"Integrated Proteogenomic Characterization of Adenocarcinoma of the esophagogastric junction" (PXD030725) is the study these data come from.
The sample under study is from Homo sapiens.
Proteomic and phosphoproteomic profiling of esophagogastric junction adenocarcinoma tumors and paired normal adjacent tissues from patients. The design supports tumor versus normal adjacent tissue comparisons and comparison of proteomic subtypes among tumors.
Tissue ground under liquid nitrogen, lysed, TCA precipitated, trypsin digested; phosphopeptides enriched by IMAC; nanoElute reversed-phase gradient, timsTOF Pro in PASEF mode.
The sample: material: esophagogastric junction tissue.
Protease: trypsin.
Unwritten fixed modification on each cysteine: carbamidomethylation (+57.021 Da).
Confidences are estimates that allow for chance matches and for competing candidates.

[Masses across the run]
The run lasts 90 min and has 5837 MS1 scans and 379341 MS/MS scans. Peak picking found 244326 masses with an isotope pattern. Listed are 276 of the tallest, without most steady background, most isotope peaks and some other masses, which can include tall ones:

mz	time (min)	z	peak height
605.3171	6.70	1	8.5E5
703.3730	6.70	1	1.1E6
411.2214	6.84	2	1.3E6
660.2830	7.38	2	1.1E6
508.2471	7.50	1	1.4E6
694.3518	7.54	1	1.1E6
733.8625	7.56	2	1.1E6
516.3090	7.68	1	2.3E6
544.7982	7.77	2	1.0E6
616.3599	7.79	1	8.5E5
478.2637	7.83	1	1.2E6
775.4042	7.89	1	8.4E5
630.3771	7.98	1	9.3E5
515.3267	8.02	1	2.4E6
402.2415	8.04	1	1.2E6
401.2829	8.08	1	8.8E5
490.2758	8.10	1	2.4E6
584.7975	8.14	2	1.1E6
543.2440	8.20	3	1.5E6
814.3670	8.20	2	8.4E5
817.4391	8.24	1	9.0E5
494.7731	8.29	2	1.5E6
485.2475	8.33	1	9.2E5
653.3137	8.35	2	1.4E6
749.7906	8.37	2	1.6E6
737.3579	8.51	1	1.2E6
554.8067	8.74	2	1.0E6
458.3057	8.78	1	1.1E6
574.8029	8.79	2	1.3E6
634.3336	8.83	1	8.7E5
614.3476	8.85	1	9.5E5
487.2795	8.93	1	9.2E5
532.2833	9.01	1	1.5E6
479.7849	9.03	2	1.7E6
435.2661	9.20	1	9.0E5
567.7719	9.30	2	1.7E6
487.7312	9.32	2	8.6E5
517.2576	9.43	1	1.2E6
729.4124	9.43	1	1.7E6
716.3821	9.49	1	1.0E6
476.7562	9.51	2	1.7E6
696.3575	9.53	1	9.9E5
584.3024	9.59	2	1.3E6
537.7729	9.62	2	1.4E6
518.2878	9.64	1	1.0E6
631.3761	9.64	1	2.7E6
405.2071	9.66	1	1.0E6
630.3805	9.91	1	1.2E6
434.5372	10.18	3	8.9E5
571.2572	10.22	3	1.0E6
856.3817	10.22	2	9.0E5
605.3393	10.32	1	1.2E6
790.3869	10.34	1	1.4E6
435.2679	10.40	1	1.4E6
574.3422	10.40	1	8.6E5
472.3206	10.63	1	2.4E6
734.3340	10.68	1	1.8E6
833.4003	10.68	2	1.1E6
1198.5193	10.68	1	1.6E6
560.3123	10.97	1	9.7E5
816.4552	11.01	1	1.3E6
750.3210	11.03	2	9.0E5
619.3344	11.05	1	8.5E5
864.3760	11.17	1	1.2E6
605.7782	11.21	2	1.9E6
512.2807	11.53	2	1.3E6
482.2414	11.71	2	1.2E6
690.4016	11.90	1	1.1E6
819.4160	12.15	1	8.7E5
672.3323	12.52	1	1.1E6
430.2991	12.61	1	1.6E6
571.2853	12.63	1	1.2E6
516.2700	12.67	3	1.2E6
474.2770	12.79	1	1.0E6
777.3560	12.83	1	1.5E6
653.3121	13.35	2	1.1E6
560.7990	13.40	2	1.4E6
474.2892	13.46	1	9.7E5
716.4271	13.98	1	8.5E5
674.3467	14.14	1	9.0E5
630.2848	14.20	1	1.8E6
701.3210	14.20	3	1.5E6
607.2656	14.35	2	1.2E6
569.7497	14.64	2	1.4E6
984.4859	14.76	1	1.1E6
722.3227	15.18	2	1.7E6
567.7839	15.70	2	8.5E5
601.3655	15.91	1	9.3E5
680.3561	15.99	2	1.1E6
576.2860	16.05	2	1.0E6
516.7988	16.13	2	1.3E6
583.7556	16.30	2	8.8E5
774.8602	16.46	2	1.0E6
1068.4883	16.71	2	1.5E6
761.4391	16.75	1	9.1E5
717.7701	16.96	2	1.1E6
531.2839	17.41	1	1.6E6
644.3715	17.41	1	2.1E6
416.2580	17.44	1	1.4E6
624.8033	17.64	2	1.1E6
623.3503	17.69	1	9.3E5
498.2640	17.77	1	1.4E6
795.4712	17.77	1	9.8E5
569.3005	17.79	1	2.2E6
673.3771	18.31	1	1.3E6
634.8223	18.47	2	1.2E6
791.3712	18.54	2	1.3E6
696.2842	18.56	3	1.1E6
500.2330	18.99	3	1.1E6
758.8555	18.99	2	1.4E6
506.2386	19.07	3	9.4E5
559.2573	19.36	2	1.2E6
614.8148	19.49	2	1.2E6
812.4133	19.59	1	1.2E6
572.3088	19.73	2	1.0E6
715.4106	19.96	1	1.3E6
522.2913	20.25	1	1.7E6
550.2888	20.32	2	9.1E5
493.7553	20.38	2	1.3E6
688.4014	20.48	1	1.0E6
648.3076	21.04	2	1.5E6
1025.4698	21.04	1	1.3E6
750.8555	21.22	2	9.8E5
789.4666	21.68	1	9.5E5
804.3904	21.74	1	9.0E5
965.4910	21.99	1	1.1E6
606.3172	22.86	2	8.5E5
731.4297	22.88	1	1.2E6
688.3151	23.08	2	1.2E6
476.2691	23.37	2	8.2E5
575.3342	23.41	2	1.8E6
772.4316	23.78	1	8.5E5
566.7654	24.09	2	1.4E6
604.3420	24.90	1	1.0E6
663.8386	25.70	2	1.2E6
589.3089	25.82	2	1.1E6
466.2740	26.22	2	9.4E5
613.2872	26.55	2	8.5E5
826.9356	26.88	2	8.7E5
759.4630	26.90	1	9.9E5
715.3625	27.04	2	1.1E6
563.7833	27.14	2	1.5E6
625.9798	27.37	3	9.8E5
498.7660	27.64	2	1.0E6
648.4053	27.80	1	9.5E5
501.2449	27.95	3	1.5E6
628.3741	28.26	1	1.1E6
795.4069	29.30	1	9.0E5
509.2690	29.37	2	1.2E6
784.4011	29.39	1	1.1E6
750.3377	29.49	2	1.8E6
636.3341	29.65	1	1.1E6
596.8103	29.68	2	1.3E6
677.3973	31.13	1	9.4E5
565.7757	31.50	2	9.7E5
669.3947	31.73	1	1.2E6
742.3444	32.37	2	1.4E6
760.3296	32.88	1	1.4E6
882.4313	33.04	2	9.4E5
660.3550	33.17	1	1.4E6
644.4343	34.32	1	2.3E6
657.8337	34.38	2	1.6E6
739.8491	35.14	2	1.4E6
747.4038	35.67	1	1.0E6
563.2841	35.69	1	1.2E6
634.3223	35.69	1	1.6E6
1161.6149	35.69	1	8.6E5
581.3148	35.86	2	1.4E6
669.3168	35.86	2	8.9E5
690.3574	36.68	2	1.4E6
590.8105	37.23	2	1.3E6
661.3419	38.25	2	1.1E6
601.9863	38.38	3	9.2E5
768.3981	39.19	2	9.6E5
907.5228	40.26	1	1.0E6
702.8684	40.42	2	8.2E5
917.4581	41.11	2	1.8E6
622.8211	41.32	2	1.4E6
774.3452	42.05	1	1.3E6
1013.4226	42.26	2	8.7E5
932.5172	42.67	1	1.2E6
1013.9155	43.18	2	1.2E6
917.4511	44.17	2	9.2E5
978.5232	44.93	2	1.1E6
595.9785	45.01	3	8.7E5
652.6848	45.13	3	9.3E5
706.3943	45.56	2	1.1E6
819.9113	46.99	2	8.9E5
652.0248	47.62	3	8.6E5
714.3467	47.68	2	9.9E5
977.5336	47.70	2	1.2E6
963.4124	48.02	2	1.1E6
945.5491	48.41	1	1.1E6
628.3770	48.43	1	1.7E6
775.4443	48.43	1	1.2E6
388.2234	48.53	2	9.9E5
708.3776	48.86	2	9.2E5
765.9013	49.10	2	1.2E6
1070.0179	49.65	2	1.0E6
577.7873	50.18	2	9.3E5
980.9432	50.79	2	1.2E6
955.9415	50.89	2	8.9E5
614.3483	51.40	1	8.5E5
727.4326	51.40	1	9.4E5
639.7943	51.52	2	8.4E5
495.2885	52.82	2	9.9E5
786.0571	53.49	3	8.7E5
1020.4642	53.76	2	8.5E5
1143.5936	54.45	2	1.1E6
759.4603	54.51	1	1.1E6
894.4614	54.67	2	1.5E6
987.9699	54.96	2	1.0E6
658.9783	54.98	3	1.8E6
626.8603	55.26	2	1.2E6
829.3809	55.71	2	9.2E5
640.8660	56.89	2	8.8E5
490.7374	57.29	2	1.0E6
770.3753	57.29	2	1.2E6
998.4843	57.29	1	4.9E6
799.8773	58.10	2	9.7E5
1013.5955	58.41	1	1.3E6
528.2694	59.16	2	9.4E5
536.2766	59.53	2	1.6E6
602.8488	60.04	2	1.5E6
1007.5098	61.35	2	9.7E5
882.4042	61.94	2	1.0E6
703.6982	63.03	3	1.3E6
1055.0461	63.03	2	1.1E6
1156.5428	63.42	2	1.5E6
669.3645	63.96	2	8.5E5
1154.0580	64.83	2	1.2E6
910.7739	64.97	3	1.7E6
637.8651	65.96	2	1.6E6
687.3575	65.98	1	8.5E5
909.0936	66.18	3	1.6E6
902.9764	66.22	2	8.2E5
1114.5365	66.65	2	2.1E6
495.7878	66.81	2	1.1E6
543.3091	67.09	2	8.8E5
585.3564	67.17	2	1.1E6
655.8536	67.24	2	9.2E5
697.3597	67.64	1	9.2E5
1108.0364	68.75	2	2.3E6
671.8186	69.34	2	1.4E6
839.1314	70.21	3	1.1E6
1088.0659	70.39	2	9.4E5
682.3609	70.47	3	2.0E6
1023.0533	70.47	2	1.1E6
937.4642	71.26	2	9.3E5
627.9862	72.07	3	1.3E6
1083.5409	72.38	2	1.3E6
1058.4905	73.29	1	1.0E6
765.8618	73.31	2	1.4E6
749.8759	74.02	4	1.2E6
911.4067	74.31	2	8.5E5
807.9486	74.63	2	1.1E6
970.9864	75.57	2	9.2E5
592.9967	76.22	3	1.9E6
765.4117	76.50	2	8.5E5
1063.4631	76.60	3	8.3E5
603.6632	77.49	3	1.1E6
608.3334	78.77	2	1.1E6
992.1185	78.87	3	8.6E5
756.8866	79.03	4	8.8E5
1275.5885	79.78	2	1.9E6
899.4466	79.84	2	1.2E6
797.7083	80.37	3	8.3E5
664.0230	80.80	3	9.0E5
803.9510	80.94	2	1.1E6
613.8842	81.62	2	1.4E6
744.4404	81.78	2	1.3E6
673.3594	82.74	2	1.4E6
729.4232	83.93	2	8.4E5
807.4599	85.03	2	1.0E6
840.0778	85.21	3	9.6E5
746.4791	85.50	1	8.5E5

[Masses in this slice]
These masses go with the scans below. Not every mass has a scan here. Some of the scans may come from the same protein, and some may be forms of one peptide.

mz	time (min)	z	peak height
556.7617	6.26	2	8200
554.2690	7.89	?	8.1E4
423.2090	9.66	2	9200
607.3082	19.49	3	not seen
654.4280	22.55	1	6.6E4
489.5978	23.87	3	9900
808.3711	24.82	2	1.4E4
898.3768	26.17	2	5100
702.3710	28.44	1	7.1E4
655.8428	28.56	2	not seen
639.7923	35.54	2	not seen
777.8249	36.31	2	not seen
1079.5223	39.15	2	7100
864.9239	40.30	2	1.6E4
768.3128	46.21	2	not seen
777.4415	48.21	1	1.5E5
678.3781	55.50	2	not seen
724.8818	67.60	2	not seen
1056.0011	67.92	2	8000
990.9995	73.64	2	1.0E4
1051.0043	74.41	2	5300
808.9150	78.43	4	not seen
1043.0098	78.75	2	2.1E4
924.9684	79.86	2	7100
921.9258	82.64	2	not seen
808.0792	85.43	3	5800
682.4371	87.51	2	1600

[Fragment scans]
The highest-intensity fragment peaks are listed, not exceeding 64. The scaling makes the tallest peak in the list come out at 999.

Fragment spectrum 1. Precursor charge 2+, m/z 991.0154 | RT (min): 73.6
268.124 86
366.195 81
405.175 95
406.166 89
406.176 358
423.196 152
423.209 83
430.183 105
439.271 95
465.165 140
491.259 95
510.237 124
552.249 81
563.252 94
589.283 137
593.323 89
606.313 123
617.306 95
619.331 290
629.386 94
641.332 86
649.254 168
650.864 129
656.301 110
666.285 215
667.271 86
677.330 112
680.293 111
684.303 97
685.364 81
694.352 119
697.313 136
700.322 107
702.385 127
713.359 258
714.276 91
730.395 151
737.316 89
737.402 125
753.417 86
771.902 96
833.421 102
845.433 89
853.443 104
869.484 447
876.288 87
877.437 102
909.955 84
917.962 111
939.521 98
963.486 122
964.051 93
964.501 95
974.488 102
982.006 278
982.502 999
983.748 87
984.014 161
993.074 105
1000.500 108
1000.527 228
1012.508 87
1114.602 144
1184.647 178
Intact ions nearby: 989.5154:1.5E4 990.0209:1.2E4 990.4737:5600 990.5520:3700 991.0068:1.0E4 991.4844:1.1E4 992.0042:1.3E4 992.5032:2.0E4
Labelled peaks:
- 619.33: y6
- 869.48: y8 +HI
- 1000.53: y9 +M
- 1184.65: y11 +AL
- 853.44: y16++
- 423.21: b3 +QFF
- 510.24: b4 +S
- 684.30: b6 +SS
- 917.96: b17++
- 406.18: b3-NH3
- 666.29: b6-H2O
- 667.27: b6-NH3
- 963.49: b9-H2O
- 656.30: a6
- 982.01: prec-H2O++
- 982.50: prec-NH3++
Proposed peptide: QFFSSSLALMHINLSGTK (0.99)

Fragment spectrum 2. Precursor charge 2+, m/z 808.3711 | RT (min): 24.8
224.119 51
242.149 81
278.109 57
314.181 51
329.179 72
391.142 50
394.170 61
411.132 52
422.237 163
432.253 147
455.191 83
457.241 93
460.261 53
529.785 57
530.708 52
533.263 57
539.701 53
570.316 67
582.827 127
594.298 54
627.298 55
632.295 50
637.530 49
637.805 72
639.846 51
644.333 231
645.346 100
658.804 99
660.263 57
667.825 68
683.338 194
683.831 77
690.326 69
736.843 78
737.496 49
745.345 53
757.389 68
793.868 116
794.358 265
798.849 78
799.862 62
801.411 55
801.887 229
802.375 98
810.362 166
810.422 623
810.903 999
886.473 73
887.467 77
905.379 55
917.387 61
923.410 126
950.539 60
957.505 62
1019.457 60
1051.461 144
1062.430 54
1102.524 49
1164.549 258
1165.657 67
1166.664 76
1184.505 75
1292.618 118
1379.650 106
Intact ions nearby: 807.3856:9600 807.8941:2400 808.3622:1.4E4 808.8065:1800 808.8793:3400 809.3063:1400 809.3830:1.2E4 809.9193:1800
Labelled peaks:
- 432.25: y4
- 644.33: y6 +PD
- 886.47: y8 +NK
- 957.51: y9 +A
- 529.79: y10++ +T
- 683.34: y12++ +CF
- 411.13: b3 +SYC
- 1184.51: b10
- 627.30: y6-NH3
- 1051.46: b9-H2O
- 799.86: prec-NH3++
Proposed peptide: SYCFTANKPDGSIR (0.99)

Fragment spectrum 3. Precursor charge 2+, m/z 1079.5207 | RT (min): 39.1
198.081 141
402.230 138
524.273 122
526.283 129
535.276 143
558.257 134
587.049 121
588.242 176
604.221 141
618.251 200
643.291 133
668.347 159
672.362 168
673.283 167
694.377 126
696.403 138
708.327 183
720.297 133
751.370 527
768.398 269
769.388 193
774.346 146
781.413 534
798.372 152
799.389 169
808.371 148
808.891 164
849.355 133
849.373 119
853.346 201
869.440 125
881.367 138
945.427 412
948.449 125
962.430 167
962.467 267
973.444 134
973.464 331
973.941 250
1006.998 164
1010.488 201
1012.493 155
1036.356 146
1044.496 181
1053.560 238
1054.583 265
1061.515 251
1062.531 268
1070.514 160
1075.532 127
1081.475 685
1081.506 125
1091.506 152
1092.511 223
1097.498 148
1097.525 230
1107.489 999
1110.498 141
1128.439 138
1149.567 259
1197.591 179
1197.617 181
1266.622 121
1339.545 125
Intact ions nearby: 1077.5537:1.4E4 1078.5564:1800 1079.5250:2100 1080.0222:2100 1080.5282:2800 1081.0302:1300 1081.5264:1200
Labelled peaks: -
Proposed peptide: unidentified

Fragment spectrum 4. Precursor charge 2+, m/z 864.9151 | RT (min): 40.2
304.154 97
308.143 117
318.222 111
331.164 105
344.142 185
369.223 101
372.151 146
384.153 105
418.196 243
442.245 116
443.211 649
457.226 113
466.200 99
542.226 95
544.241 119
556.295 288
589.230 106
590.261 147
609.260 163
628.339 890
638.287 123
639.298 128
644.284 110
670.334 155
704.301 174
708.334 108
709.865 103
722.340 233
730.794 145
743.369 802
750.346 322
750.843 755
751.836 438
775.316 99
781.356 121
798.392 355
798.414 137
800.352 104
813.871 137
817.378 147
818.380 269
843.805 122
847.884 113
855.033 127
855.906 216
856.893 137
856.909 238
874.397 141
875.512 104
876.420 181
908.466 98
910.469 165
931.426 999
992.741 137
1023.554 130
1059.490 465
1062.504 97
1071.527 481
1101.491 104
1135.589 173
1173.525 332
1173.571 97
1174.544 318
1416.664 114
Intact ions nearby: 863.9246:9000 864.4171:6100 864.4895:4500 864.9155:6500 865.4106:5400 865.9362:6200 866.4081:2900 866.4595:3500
Labelled peaks:
- 304.15: y2 +ER
- 418.20: y3 +N
- 628.34: y5 +PI
- 743.37: y6 +D
- 874.40: y7 +M
- 931.43: y8 +G
- 1059.49: y9 +Q
- 1173.53: y10 +N
- 708.33: y12++ +EI
- 443.21: b4
- 556.30: b5 +I
- 670.33: b6 +N
- 798.39: b7 +Q
- 1101.49: b10 +GMD
- 781.36: b7-NH3
- 855.91: prec-H2O++
- 344.14: internal VDE
- 457.23: internal VDEI
Proposed peptide: VVDEINQGMDPINER (0.99)

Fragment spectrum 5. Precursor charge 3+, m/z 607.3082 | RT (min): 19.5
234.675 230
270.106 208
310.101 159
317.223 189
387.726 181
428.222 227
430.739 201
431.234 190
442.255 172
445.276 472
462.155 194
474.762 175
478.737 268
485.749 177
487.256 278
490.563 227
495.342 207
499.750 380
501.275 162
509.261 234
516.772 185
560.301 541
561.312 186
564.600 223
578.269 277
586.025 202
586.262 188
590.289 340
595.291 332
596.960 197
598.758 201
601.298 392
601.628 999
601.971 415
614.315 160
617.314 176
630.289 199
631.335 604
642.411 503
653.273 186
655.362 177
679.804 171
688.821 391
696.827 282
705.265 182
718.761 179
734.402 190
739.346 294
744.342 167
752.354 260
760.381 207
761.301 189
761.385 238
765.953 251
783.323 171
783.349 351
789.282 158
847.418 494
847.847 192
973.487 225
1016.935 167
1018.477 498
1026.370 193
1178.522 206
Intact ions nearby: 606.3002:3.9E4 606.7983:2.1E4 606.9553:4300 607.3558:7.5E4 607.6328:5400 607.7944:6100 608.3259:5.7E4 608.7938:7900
Labelled peaks:
- 317.22: y3 +LGK
- 445.28: y4 +Q
- 560.30: y5 +D
- 631.34: y6 +A
- 760.38: y7 +E
- 847.42: y8 +S
- 1018.48: y10 +GN
- 1178.52: y11 +C
- 495.34: b4
- 642.41: b5 +F
- 973.49: b8 +CGN
- 487.26: b8++
- 595.29: b10++ +SE
- 752.35: b13++ +ADQ
- 614.32: y6-NH3
- 478.74: b8-NH3++
- 679.80: b12-NH3++
- 601.30: prec-H2O+++
- 601.63: prec-NH3+++
Proposed peptide: RKPLFCGNSEADQLGK (0.99)

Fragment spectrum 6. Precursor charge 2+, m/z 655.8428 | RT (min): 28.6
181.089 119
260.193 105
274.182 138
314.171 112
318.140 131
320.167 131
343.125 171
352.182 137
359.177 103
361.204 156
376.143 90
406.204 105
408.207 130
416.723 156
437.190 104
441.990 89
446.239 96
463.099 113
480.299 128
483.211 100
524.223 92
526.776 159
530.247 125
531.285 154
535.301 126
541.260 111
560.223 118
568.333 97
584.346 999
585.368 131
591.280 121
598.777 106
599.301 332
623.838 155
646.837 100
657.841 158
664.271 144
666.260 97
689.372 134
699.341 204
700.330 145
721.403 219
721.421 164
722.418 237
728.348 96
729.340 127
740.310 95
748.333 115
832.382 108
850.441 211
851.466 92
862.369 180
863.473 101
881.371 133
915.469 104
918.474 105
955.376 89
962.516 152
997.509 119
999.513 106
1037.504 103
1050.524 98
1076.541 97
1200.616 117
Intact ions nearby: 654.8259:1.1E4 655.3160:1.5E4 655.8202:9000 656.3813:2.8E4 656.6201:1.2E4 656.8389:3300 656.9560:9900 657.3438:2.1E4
Labelled peaks:
- 274.18: y2 +VR
- 584.35: y5 +PNV
- 721.40: y6 +H
- 361.20: y6++
- 850.44: y7 +E
- 997.51: y8 +F
- 599.30: y10++ +EA
- 314.17: b3 +LEA
- 1037.50: b9
- 416.72: y7-H2O++
- 1050.52: y9-H2O
- 646.84: prec-H2O++
Proposed peptide: LEAFEHPNVVR (0.99)

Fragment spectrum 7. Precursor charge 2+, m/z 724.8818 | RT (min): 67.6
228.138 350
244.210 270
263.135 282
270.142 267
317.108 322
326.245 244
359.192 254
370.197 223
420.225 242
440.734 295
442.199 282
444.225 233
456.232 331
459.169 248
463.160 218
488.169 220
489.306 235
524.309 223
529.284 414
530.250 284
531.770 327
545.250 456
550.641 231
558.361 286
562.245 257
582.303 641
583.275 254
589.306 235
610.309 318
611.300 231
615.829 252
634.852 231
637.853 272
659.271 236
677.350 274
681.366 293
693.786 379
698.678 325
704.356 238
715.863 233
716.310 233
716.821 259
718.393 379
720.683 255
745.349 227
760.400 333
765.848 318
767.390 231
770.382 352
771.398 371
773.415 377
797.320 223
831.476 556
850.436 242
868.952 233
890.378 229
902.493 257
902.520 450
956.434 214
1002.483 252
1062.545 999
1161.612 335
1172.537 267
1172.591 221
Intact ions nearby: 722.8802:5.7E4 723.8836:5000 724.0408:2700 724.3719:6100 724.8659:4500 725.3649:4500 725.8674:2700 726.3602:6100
Labelled peaks:
- 558.36: y6
- 718.39: y7 +C
- 831.48: y8 +I
- 902.52: y9 +A
- 1062.55: y10 +C
- 531.77: y10++
- 1161.61: y11 +V
- 637.85: y12++ +I
- 681.37: y13++ +S
- 270.14: b3-H2O
- 444.23: internal IVCA
Proposed peptide: SSIVCAICLGLAGK (0.99)

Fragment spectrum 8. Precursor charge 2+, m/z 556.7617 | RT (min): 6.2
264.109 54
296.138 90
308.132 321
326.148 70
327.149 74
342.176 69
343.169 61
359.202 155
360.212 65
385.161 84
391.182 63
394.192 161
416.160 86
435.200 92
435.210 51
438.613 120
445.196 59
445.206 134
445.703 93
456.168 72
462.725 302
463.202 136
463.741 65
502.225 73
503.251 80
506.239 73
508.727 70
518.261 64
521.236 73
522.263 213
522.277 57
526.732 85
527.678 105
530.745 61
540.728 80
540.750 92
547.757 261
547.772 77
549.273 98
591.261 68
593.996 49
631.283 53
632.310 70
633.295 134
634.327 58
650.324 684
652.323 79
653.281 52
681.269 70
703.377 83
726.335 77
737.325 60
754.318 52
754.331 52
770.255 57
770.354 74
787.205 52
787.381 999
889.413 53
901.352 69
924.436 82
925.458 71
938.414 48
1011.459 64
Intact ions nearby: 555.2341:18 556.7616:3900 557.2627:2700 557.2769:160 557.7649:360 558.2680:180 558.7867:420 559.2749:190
Labelled peaks:
- 359.20: y3 +PSR
- 522.26: y4 +Y
- 650.32: y5 +Q
- 787.38: y6 +H
- 394.19: y6++
- 924.44: y7 +H
- 462.73: y7++
- 1011.46: y8 +S
- 506.24: y8++
- 326.15: b3 +TSH
- 463.20: b4 +H
- 591.26: b5 +Q
- 296.14: b5++
- 754.33: b6 +Y
- 938.41: b8 +PS
- 342.18: y3-NH3
- 632.31: y5-H2O
- 633.30: y5-NH3
- 770.35: y6-NH3
- 308.13: b3-H2O
- 445.20: b4-H2O
- 435.21: a4
- 547.76: prec-H2O++
Proposed peptide: TSHHQYPSR (0.99)

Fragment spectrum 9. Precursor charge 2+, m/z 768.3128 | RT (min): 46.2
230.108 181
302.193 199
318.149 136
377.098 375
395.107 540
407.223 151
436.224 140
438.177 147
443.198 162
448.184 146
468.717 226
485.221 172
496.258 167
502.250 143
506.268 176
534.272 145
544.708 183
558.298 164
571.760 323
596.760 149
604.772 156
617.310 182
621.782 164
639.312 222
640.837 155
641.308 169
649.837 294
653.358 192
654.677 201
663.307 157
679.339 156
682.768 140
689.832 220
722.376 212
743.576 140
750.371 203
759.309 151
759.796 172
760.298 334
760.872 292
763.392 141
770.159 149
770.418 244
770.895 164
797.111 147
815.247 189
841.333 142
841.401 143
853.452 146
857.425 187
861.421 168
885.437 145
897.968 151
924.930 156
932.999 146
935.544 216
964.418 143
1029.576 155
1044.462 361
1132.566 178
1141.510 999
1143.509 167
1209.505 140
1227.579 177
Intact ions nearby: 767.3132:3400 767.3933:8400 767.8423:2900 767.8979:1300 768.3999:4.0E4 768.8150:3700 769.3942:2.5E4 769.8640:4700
Labelled peaks:
- 1141.51: y9
- 395.11: b3 +CSM(ox)
- 377.10: b3-H2O
- 759.31: prec-H2O++
- 759.80: prec-NH3++
Proposed peptide: CSM(ox)CKYASVEER (0.60) / something else (0.40)

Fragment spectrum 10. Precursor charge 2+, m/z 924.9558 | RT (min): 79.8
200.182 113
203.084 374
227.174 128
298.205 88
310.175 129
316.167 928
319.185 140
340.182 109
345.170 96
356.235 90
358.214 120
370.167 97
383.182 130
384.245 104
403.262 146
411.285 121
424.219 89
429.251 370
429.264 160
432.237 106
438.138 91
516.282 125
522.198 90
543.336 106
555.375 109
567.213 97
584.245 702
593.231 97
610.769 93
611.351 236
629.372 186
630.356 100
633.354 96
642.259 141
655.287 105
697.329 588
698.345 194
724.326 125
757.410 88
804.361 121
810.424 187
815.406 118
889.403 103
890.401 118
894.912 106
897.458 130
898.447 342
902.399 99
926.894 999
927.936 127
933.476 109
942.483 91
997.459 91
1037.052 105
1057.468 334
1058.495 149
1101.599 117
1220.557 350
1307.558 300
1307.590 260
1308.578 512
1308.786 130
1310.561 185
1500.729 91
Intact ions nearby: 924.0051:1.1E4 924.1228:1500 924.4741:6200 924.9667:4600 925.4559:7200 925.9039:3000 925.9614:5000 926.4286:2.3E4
Labelled peaks:
- 310.18: y2 +YK
- 424.22: y3 +N
- 584.25: y4 +C
- 697.33: y5 +L
- 810.42: y6 +I
- 897.46: y7 +S
- 1057.47: y8 +C
- 1220.56: y9 +Y
- 610.77: y9++
- 1307.59: y10 +S
- 203.08: b2 +MA
- 316.17: b3 +I
- 429.25: b4 +L
- 629.37: b6 +LS
- 567.21: y4-NH3
- 815.41: y13-NH3++
- 611.35: b6-H2O
- 227.17: internal IL
Proposed peptide: MAILLSYCSILCNYK (0.99)

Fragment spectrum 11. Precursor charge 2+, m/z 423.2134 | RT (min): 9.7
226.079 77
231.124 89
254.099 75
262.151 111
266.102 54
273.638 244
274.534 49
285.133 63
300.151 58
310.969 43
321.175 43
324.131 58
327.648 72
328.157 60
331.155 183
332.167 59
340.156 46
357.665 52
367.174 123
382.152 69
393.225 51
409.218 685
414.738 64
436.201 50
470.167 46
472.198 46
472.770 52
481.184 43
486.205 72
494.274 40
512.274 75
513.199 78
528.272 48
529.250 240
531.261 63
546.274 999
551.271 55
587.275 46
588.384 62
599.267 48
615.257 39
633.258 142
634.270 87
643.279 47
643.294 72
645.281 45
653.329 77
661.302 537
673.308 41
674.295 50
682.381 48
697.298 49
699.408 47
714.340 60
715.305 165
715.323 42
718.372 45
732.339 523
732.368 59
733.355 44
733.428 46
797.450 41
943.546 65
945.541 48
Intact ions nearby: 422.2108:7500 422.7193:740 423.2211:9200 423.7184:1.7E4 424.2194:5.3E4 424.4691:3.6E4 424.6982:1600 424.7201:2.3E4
Labelled peaks:
- 262.15: y2 +SR
- 409.22: y3 +F
- 546.27: y4 +H
- 273.64: y4++
- 661.30: y5 +D
- 331.16: y5++
- 732.34: y6 +A
- 300.15: b3 +LAD
- 528.27: y4-H2O
- 529.25: y4-NH3
- 643.29: y5-H2O
- 715.32: y6-NH3
- 357.67: y6-H2O++
- 285.13: internal HF
- 324.13: internal ADH
Proposed peptide: LADHFSR (0.99)

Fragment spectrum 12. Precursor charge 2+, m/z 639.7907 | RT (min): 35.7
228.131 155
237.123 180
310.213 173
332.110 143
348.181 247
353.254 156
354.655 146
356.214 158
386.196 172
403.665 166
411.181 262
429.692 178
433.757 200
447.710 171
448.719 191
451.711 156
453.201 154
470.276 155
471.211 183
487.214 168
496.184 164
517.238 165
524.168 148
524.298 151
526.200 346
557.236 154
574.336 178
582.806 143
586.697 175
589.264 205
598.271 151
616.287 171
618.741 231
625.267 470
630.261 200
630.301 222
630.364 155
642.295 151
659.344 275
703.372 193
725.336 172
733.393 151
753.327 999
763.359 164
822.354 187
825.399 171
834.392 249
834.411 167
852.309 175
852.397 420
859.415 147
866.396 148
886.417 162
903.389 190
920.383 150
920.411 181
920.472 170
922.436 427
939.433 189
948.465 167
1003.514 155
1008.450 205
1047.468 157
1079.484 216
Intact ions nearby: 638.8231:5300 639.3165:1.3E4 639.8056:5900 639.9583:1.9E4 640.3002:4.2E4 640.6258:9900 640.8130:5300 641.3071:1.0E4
Labelled peaks:
- 411.18: b3 +SWH
- 526.20: b4 +D
- 625.27: b5 +V
- 753.33: b6 +Q
- 852.40: b7 +V
- 939.43: b8 +S
- 834.39: b7-H2O
- 1008.45: b9-H2O
- 1079.48: b10-H2O
- 725.34: a6
Proposed peptide: SWHDVQVSSAY (0.99)

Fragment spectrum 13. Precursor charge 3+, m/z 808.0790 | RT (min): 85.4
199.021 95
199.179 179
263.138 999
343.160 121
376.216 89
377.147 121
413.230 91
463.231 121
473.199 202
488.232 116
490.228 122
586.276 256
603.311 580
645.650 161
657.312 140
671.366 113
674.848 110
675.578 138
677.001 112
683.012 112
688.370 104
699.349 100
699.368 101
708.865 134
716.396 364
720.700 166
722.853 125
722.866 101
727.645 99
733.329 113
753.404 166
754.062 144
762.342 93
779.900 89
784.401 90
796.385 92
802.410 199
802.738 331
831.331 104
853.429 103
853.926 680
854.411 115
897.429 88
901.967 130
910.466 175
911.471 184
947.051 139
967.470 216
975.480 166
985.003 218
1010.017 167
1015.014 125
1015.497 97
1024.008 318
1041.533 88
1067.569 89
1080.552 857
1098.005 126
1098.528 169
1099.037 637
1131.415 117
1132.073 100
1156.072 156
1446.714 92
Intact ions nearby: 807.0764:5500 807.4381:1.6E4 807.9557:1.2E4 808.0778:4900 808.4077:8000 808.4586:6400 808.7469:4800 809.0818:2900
Labelled peaks:
- 263.14: y2 +PF
- 376.22: y3 +L
- 853.93: y15++
- 910.47: y16++ +I
- 1098.53: y19++ +DNF
- 603.31: b5
- 716.40: b6 +I
- 1024.01: b18++
- 1080.55: b19++ +L
- 674.85: y12-H2O++
- 975.48: y17-NH3++
- 586.28: b5-NH3
- 699.37: b6-NH3
- 796.39: b14-NH3++
- 1015.01: b18-H2O++
- 1015.50: b18-NH3++
- 199.18: a2
- 802.41: prec-NH3+++
- 343.16: internal LDN
- 490.23: internal LDNF
- 802.74: prec-NH3+++ iso1
Proposed peptide: LLDNFIPGWLNHGMHTTVLPF (0.90)

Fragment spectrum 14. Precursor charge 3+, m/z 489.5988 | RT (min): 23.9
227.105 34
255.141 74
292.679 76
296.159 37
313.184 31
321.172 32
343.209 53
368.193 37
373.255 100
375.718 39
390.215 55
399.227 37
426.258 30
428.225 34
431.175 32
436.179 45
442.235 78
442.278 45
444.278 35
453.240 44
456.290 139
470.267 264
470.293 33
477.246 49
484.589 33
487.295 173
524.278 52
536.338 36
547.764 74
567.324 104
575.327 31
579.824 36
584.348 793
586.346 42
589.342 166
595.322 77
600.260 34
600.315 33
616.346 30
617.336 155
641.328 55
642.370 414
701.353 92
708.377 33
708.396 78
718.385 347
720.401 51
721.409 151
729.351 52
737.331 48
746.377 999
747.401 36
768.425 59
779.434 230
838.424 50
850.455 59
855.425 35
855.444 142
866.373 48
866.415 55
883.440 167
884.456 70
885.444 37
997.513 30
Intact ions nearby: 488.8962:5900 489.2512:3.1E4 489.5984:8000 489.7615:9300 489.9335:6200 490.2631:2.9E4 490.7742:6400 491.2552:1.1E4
Relative to scan 6, this peptide measures about 156.10 Da heavier. Recurring here: scan 6's y5, y6, y7 and y8. Moved by the same mass: scan 6's b3 to 470.27 (b4 here).
Labelled peaks:
- 373.26: y3 +VVR
- 487.30: y4 +N
- 584.35: y5 +P
- 292.68: y5++
- 721.41: y6 +H
- 850.46: y7 +E
- 997.51: y8 +F
- 399.23: b3 +RLE
- 470.27: b4 +A
- 617.34: b5 +F
- 746.38: b6 +E
- 883.44: b7 +H
- 547.76: b9++ +PN
- 567.32: y5-NH3
- 453.24: b4-NH3
- 600.32: b5-NH3
- 729.35: b6-NH3
- 866.42: b7-NH3
- 442.28: a4
- 589.34: a5
- 718.39: a6
- 855.44: a7
- 313.18: internal NVV
Proposed peptide: RLEAFEHPNVVR (0.99)

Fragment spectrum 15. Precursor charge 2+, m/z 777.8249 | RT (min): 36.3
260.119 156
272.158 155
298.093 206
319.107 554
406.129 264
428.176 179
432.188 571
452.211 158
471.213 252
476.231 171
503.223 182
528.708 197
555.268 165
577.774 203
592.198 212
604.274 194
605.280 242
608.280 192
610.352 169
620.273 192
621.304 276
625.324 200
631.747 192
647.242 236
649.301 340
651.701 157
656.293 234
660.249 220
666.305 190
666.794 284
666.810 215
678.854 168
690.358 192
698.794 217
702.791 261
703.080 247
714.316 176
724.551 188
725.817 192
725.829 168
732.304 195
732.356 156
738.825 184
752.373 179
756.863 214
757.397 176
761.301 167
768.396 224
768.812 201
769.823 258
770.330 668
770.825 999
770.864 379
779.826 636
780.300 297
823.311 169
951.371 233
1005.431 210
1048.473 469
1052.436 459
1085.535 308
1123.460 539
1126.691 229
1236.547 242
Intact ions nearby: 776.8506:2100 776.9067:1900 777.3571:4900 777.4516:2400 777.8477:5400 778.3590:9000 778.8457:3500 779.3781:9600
Labelled peaks:
- 660.25: y5
- 823.31: y6 +Y
- 951.37: y7 +Q
- 1052.44: y8 +T
- 1123.46: y9 +A
- 1236.55: y10 +L
- 319.11: b3 +CSA
- 432.19: b4 +L
- 503.22: b5 +A
- 604.27: b6 +T
- 714.32: b7-H2O
- 702.79: b12-H2O++
- 768.81: prec-H2O++
- 272.16: internal SAL
- 592.20: internal YMHC
Proposed peptide: CSALATQYMHCVN (0.99)

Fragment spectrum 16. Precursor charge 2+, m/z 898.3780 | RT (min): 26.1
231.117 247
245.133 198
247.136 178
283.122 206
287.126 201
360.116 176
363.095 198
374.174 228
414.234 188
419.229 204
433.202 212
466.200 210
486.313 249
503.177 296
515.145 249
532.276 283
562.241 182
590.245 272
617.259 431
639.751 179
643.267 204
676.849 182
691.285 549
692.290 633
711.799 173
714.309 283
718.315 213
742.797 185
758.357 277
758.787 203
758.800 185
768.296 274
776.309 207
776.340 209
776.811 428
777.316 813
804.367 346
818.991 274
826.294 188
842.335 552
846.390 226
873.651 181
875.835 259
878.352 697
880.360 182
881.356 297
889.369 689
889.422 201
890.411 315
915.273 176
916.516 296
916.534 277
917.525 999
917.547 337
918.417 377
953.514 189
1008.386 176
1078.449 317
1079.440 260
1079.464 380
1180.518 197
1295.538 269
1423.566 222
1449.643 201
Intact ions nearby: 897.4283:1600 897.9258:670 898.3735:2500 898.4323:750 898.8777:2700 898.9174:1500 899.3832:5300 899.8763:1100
Labelled peaks:
- 433.20: y3 +EER
- 562.24: y4 +E
- 691.29: y5 +E
- 804.37: y6 +L
- 918.42: y7 +N
- 1078.45: y8 +C
- 590.25: y9++ +T
- 711.80: y11++ +QD
- 776.31: y12++ +E
- 245.13: b2 +LM
- 374.17: b3 +E
- 617.26: b5 +QD
- 718.32: b6 +T
- 878.35: b7 +C
- 889.37: prec-H2O++
Proposed peptide: LMEQDTCNLEEEER (0.99)

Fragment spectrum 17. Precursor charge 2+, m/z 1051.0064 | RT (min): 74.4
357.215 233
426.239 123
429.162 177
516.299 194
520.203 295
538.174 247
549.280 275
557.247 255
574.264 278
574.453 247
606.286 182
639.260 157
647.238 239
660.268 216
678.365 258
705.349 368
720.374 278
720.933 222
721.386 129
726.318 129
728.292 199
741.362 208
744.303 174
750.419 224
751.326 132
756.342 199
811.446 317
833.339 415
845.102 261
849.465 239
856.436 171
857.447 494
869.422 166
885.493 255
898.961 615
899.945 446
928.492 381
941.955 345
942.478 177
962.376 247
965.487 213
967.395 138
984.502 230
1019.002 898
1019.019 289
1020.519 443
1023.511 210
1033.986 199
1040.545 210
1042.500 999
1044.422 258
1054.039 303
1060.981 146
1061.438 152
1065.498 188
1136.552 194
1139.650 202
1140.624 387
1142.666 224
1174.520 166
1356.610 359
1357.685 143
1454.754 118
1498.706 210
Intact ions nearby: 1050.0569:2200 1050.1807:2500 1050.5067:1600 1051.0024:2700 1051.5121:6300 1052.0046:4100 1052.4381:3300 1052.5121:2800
Labelled peaks:
- 549.28: y4
- 856.44: y7 +HIG
- 1139.65: y10 +VLA
- 678.37: y12++ +SE
- 1454.75: y13 +V
- 941.96: y17++
- 647.24: b6
- 833.34: b8 +VS
- 962.38: b9 +E
- 1061.44: b10 +V
- 1174.52: b11 +L
- 728.29: b7-H2O
- 1019.00: prec-CH4SO++
- 1042.50: prec-NH3++
- 429.16: internal SPED
Proposed peptide: M(ox)ASPEDVSEVLAHIGTCLR (0.99)

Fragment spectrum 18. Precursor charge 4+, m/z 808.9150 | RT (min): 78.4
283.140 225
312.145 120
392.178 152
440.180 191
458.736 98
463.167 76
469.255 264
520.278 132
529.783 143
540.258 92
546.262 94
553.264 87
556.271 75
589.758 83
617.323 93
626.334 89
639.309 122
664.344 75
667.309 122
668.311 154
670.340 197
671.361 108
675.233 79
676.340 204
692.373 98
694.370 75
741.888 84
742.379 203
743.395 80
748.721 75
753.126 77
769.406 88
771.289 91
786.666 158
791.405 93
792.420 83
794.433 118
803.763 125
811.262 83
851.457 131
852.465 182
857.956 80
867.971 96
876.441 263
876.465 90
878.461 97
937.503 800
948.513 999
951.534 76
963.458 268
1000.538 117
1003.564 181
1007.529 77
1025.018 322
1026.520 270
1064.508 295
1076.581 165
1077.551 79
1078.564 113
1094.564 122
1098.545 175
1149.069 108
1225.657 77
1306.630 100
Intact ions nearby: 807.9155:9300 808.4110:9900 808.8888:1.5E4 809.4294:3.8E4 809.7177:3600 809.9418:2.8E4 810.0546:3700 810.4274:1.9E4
Labelled peaks: -
Proposed peptide: unassigned

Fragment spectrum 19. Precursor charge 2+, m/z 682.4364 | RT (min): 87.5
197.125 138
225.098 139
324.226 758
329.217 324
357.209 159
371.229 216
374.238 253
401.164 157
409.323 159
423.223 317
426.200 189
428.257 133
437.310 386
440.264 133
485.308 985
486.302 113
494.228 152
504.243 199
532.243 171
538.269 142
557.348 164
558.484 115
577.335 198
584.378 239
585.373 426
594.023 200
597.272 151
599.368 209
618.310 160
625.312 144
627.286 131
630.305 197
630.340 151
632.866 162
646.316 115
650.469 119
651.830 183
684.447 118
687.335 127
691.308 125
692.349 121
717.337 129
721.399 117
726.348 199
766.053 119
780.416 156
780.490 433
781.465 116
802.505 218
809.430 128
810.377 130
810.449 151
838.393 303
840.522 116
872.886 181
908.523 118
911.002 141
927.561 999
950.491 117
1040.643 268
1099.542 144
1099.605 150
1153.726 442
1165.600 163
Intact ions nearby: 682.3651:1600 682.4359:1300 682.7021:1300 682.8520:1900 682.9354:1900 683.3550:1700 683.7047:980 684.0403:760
Labelled peaks:
- 1040.64: y9
- 1153.73: y10 +L
- 324.23: b3 +IPL
Proposed peptide: IPLKPSPSKKLR (0.60) / something else (0.40)

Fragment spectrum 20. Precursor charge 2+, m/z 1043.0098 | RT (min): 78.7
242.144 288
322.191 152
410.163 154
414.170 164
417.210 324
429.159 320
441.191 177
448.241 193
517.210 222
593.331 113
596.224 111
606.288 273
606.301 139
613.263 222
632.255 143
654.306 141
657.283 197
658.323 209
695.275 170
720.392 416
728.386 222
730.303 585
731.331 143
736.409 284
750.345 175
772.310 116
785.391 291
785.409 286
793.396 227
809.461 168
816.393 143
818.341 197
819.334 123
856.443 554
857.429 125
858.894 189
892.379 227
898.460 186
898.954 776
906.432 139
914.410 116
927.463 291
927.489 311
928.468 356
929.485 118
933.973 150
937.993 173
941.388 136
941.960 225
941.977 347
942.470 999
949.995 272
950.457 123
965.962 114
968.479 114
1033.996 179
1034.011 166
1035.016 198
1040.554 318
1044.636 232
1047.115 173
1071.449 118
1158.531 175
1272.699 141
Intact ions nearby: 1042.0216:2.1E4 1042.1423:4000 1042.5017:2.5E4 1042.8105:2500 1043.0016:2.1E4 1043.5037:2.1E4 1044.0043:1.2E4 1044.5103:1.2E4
Labelled peaks:
- 448.24: y3 +CLR
- 606.30: y5 +GT
- 856.44: y7 +HI
- 927.49: y8 +A
- 1040.55: y9 +L
- 785.41: y14++
- 898.46: y16++ +PE
- 941.98: y17++ +S
- 730.30: b7
- 1158.53: b11
- 968.48: y18-H2O++
- 1034.00: prec-H2O++
- 429.16: internal SPED
Proposed peptide: MASPEDVSEVLAHIGTCLR (0.99)

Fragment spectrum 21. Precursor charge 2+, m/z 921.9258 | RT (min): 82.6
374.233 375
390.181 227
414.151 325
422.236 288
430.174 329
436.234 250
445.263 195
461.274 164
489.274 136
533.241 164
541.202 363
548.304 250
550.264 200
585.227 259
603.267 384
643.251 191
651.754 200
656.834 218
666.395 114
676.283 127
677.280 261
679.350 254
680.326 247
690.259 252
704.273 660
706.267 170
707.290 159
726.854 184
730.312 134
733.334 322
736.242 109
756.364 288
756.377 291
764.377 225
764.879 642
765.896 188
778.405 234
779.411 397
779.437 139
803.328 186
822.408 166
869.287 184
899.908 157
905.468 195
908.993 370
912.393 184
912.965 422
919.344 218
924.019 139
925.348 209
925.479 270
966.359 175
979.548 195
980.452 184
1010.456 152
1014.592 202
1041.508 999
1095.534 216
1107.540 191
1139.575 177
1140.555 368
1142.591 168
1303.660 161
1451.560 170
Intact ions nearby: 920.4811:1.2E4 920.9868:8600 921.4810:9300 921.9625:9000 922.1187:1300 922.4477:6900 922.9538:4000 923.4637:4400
Labelled peaks:
- 374.23: y3 +VQK
- 461.27: y4 +S
- 548.30: y5 +S
- 679.35: y6 +M
- 778.41: y7 +V
- 925.48: y8 +F
- 1139.58: y10 +VD
- 430.17: b4
- 541.20: b5 +Q(-nh3)
- 704.27: b6 +Y
- 803.33: b7 +V
Proposed peptide: CTAPQ(-nh3)YVDFVMSSVQK (0.60) / something else (0.40)

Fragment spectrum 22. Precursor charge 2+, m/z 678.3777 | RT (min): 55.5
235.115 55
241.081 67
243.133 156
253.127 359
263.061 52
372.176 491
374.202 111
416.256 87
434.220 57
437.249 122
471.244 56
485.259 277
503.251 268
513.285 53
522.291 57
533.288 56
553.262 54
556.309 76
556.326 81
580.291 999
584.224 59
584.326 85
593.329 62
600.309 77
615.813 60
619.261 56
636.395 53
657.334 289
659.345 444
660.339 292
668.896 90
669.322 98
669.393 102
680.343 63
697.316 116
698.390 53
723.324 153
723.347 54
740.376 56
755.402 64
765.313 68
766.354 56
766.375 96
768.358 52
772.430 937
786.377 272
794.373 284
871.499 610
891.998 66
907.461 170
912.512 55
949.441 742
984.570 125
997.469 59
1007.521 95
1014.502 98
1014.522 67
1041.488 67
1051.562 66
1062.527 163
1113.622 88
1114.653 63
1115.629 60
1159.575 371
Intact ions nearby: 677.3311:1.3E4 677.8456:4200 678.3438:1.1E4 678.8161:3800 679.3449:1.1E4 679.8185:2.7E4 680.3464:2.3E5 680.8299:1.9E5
Labelled peaks:
- 416.26: y4
- 659.35: y6 +EN
- 772.43: y7 +L
- 871.50: y8 +V
- 1113.62: y10 +EL
- 243.13: b2 +LE
- 372.18: b3 +E
- 485.26: b4 +L
- 584.33: b5 +V
- 755.40: y7-NH3
- 471.24: internal EELV
Proposed peptide: LEELVLENAGLR (0.99)

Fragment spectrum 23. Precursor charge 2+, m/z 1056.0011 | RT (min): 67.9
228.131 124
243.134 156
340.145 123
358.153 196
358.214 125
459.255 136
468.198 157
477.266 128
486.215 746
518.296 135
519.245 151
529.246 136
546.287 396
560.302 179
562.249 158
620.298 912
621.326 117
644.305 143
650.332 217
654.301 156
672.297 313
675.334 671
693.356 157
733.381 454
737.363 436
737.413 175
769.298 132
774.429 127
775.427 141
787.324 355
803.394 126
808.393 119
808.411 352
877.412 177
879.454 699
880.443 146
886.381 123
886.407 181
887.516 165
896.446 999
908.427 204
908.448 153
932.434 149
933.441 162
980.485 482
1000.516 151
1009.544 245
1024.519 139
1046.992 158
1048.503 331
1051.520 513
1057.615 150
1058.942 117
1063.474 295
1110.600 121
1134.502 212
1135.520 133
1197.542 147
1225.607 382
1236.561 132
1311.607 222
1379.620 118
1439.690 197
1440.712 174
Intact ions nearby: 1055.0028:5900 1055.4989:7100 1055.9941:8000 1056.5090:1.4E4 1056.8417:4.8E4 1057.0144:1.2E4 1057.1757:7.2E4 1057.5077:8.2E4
Labelled peaks:
- 519.25: y4
- 620.30: y5 +T
- 733.38: y6 +L
- 896.45: y7 +Y
- 1009.54: y8 +I
- 1110.60: y9 +T
- 1225.61: y10 +D
- 1439.69: y12 +DV
- 877.41: y14++ +QW
- 486.22: b4
- 672.30: b5 +W
- 787.32: b6 +D
- 886.41: b7 +V
- 340.15: b3-H2O
- 654.30: b5-H2O
- 1197.54: b10-H2O
- 644.31: a5
- 1046.99: prec-H2O++
Proposed peptide: EEVQWDVDTIYLTQDTR (0.99)

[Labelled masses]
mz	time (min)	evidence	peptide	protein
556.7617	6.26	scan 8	TSHHQYPSR	AIG1
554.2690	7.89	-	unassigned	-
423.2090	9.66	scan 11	LADHFSR	CARMIL1
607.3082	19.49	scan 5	RKPLFCGNSEADQLGK	CDK4
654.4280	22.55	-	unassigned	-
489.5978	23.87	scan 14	RLEAFEHPNVVR	CDK4
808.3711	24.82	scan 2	SYCFTANKPDGSIR	ALG8
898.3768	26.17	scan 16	LMEQDTCNLEEEER	SMC5
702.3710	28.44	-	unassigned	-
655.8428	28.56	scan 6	LEAFEHPNVVR	CDK4
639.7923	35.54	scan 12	SWHDVQVSSAY	TPD52L2
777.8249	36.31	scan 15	CSALATQYMHCVN	CHCHD3
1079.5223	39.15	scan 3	unassigned	-
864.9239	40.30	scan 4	VVDEINQGMDPINER	SMC5
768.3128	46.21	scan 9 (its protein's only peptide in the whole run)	CSM(ox)CKYASVEER (uncertain)	CTCFL, if the peptide is right (rests on one peptide)
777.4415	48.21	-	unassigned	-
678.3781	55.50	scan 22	LEELVLENAGLR	CARMIL1
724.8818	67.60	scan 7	SSIVCAICLGLAGK	SMC5
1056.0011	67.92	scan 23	EEVQWDVDTIYLTQDTR	CARMIL1
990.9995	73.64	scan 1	QFFSSSLALMHINLSGTK	CARMIL1
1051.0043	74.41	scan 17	M(ox)ASPEDVSEVLAHIGTCLR	CARMIL1
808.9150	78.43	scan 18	unassigned	-
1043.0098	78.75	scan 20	MASPEDVSEVLAHIGTCLR	CARMIL1
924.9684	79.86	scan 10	MAILLSYCSILCNYK	AIG1
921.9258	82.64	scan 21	CTAPQ(-nh3)YVDFVMSSVQK (uncertain)	MOB2, if the peptide is right
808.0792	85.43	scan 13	LLDNFIPGWLNHGMHTTVLPF	AIG1
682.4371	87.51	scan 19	IPLKPSPSKKLR (uncertain)	PIPSL, if the peptide is right

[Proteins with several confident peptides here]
- Scans 1, 11, 17, 20, 22 and 23: 5 peptides of F-actin-uncapping protein LRRC16A (CARMIL1, Q5VZK9). These scans cover residues 97-115, 176-192, 248-259, 418-435 and 864-870 of its 1371 residues.
- Scans 4, 7 and 16: 3 peptides of Structural maintenance of chromosomes protein 5 (SMC5, Q8IY18). These scans cover residues 87-100, 720-733 and 1017-1031 of its 1101 residues.
- Scans 5, 6 and 14: 3 peptides of Cyclin-dependent kinase 4 (CDK4, P11802). These scans cover residues 62-73 and 210-225 of its 303 residues.
- Scans 8, 10 and 13: 3 peptides of Androgen-induced gene 1 protein (AIG1, Q9NVV5). These scans cover residues 11-25, 120-140 and 147-155 of its 238 residues.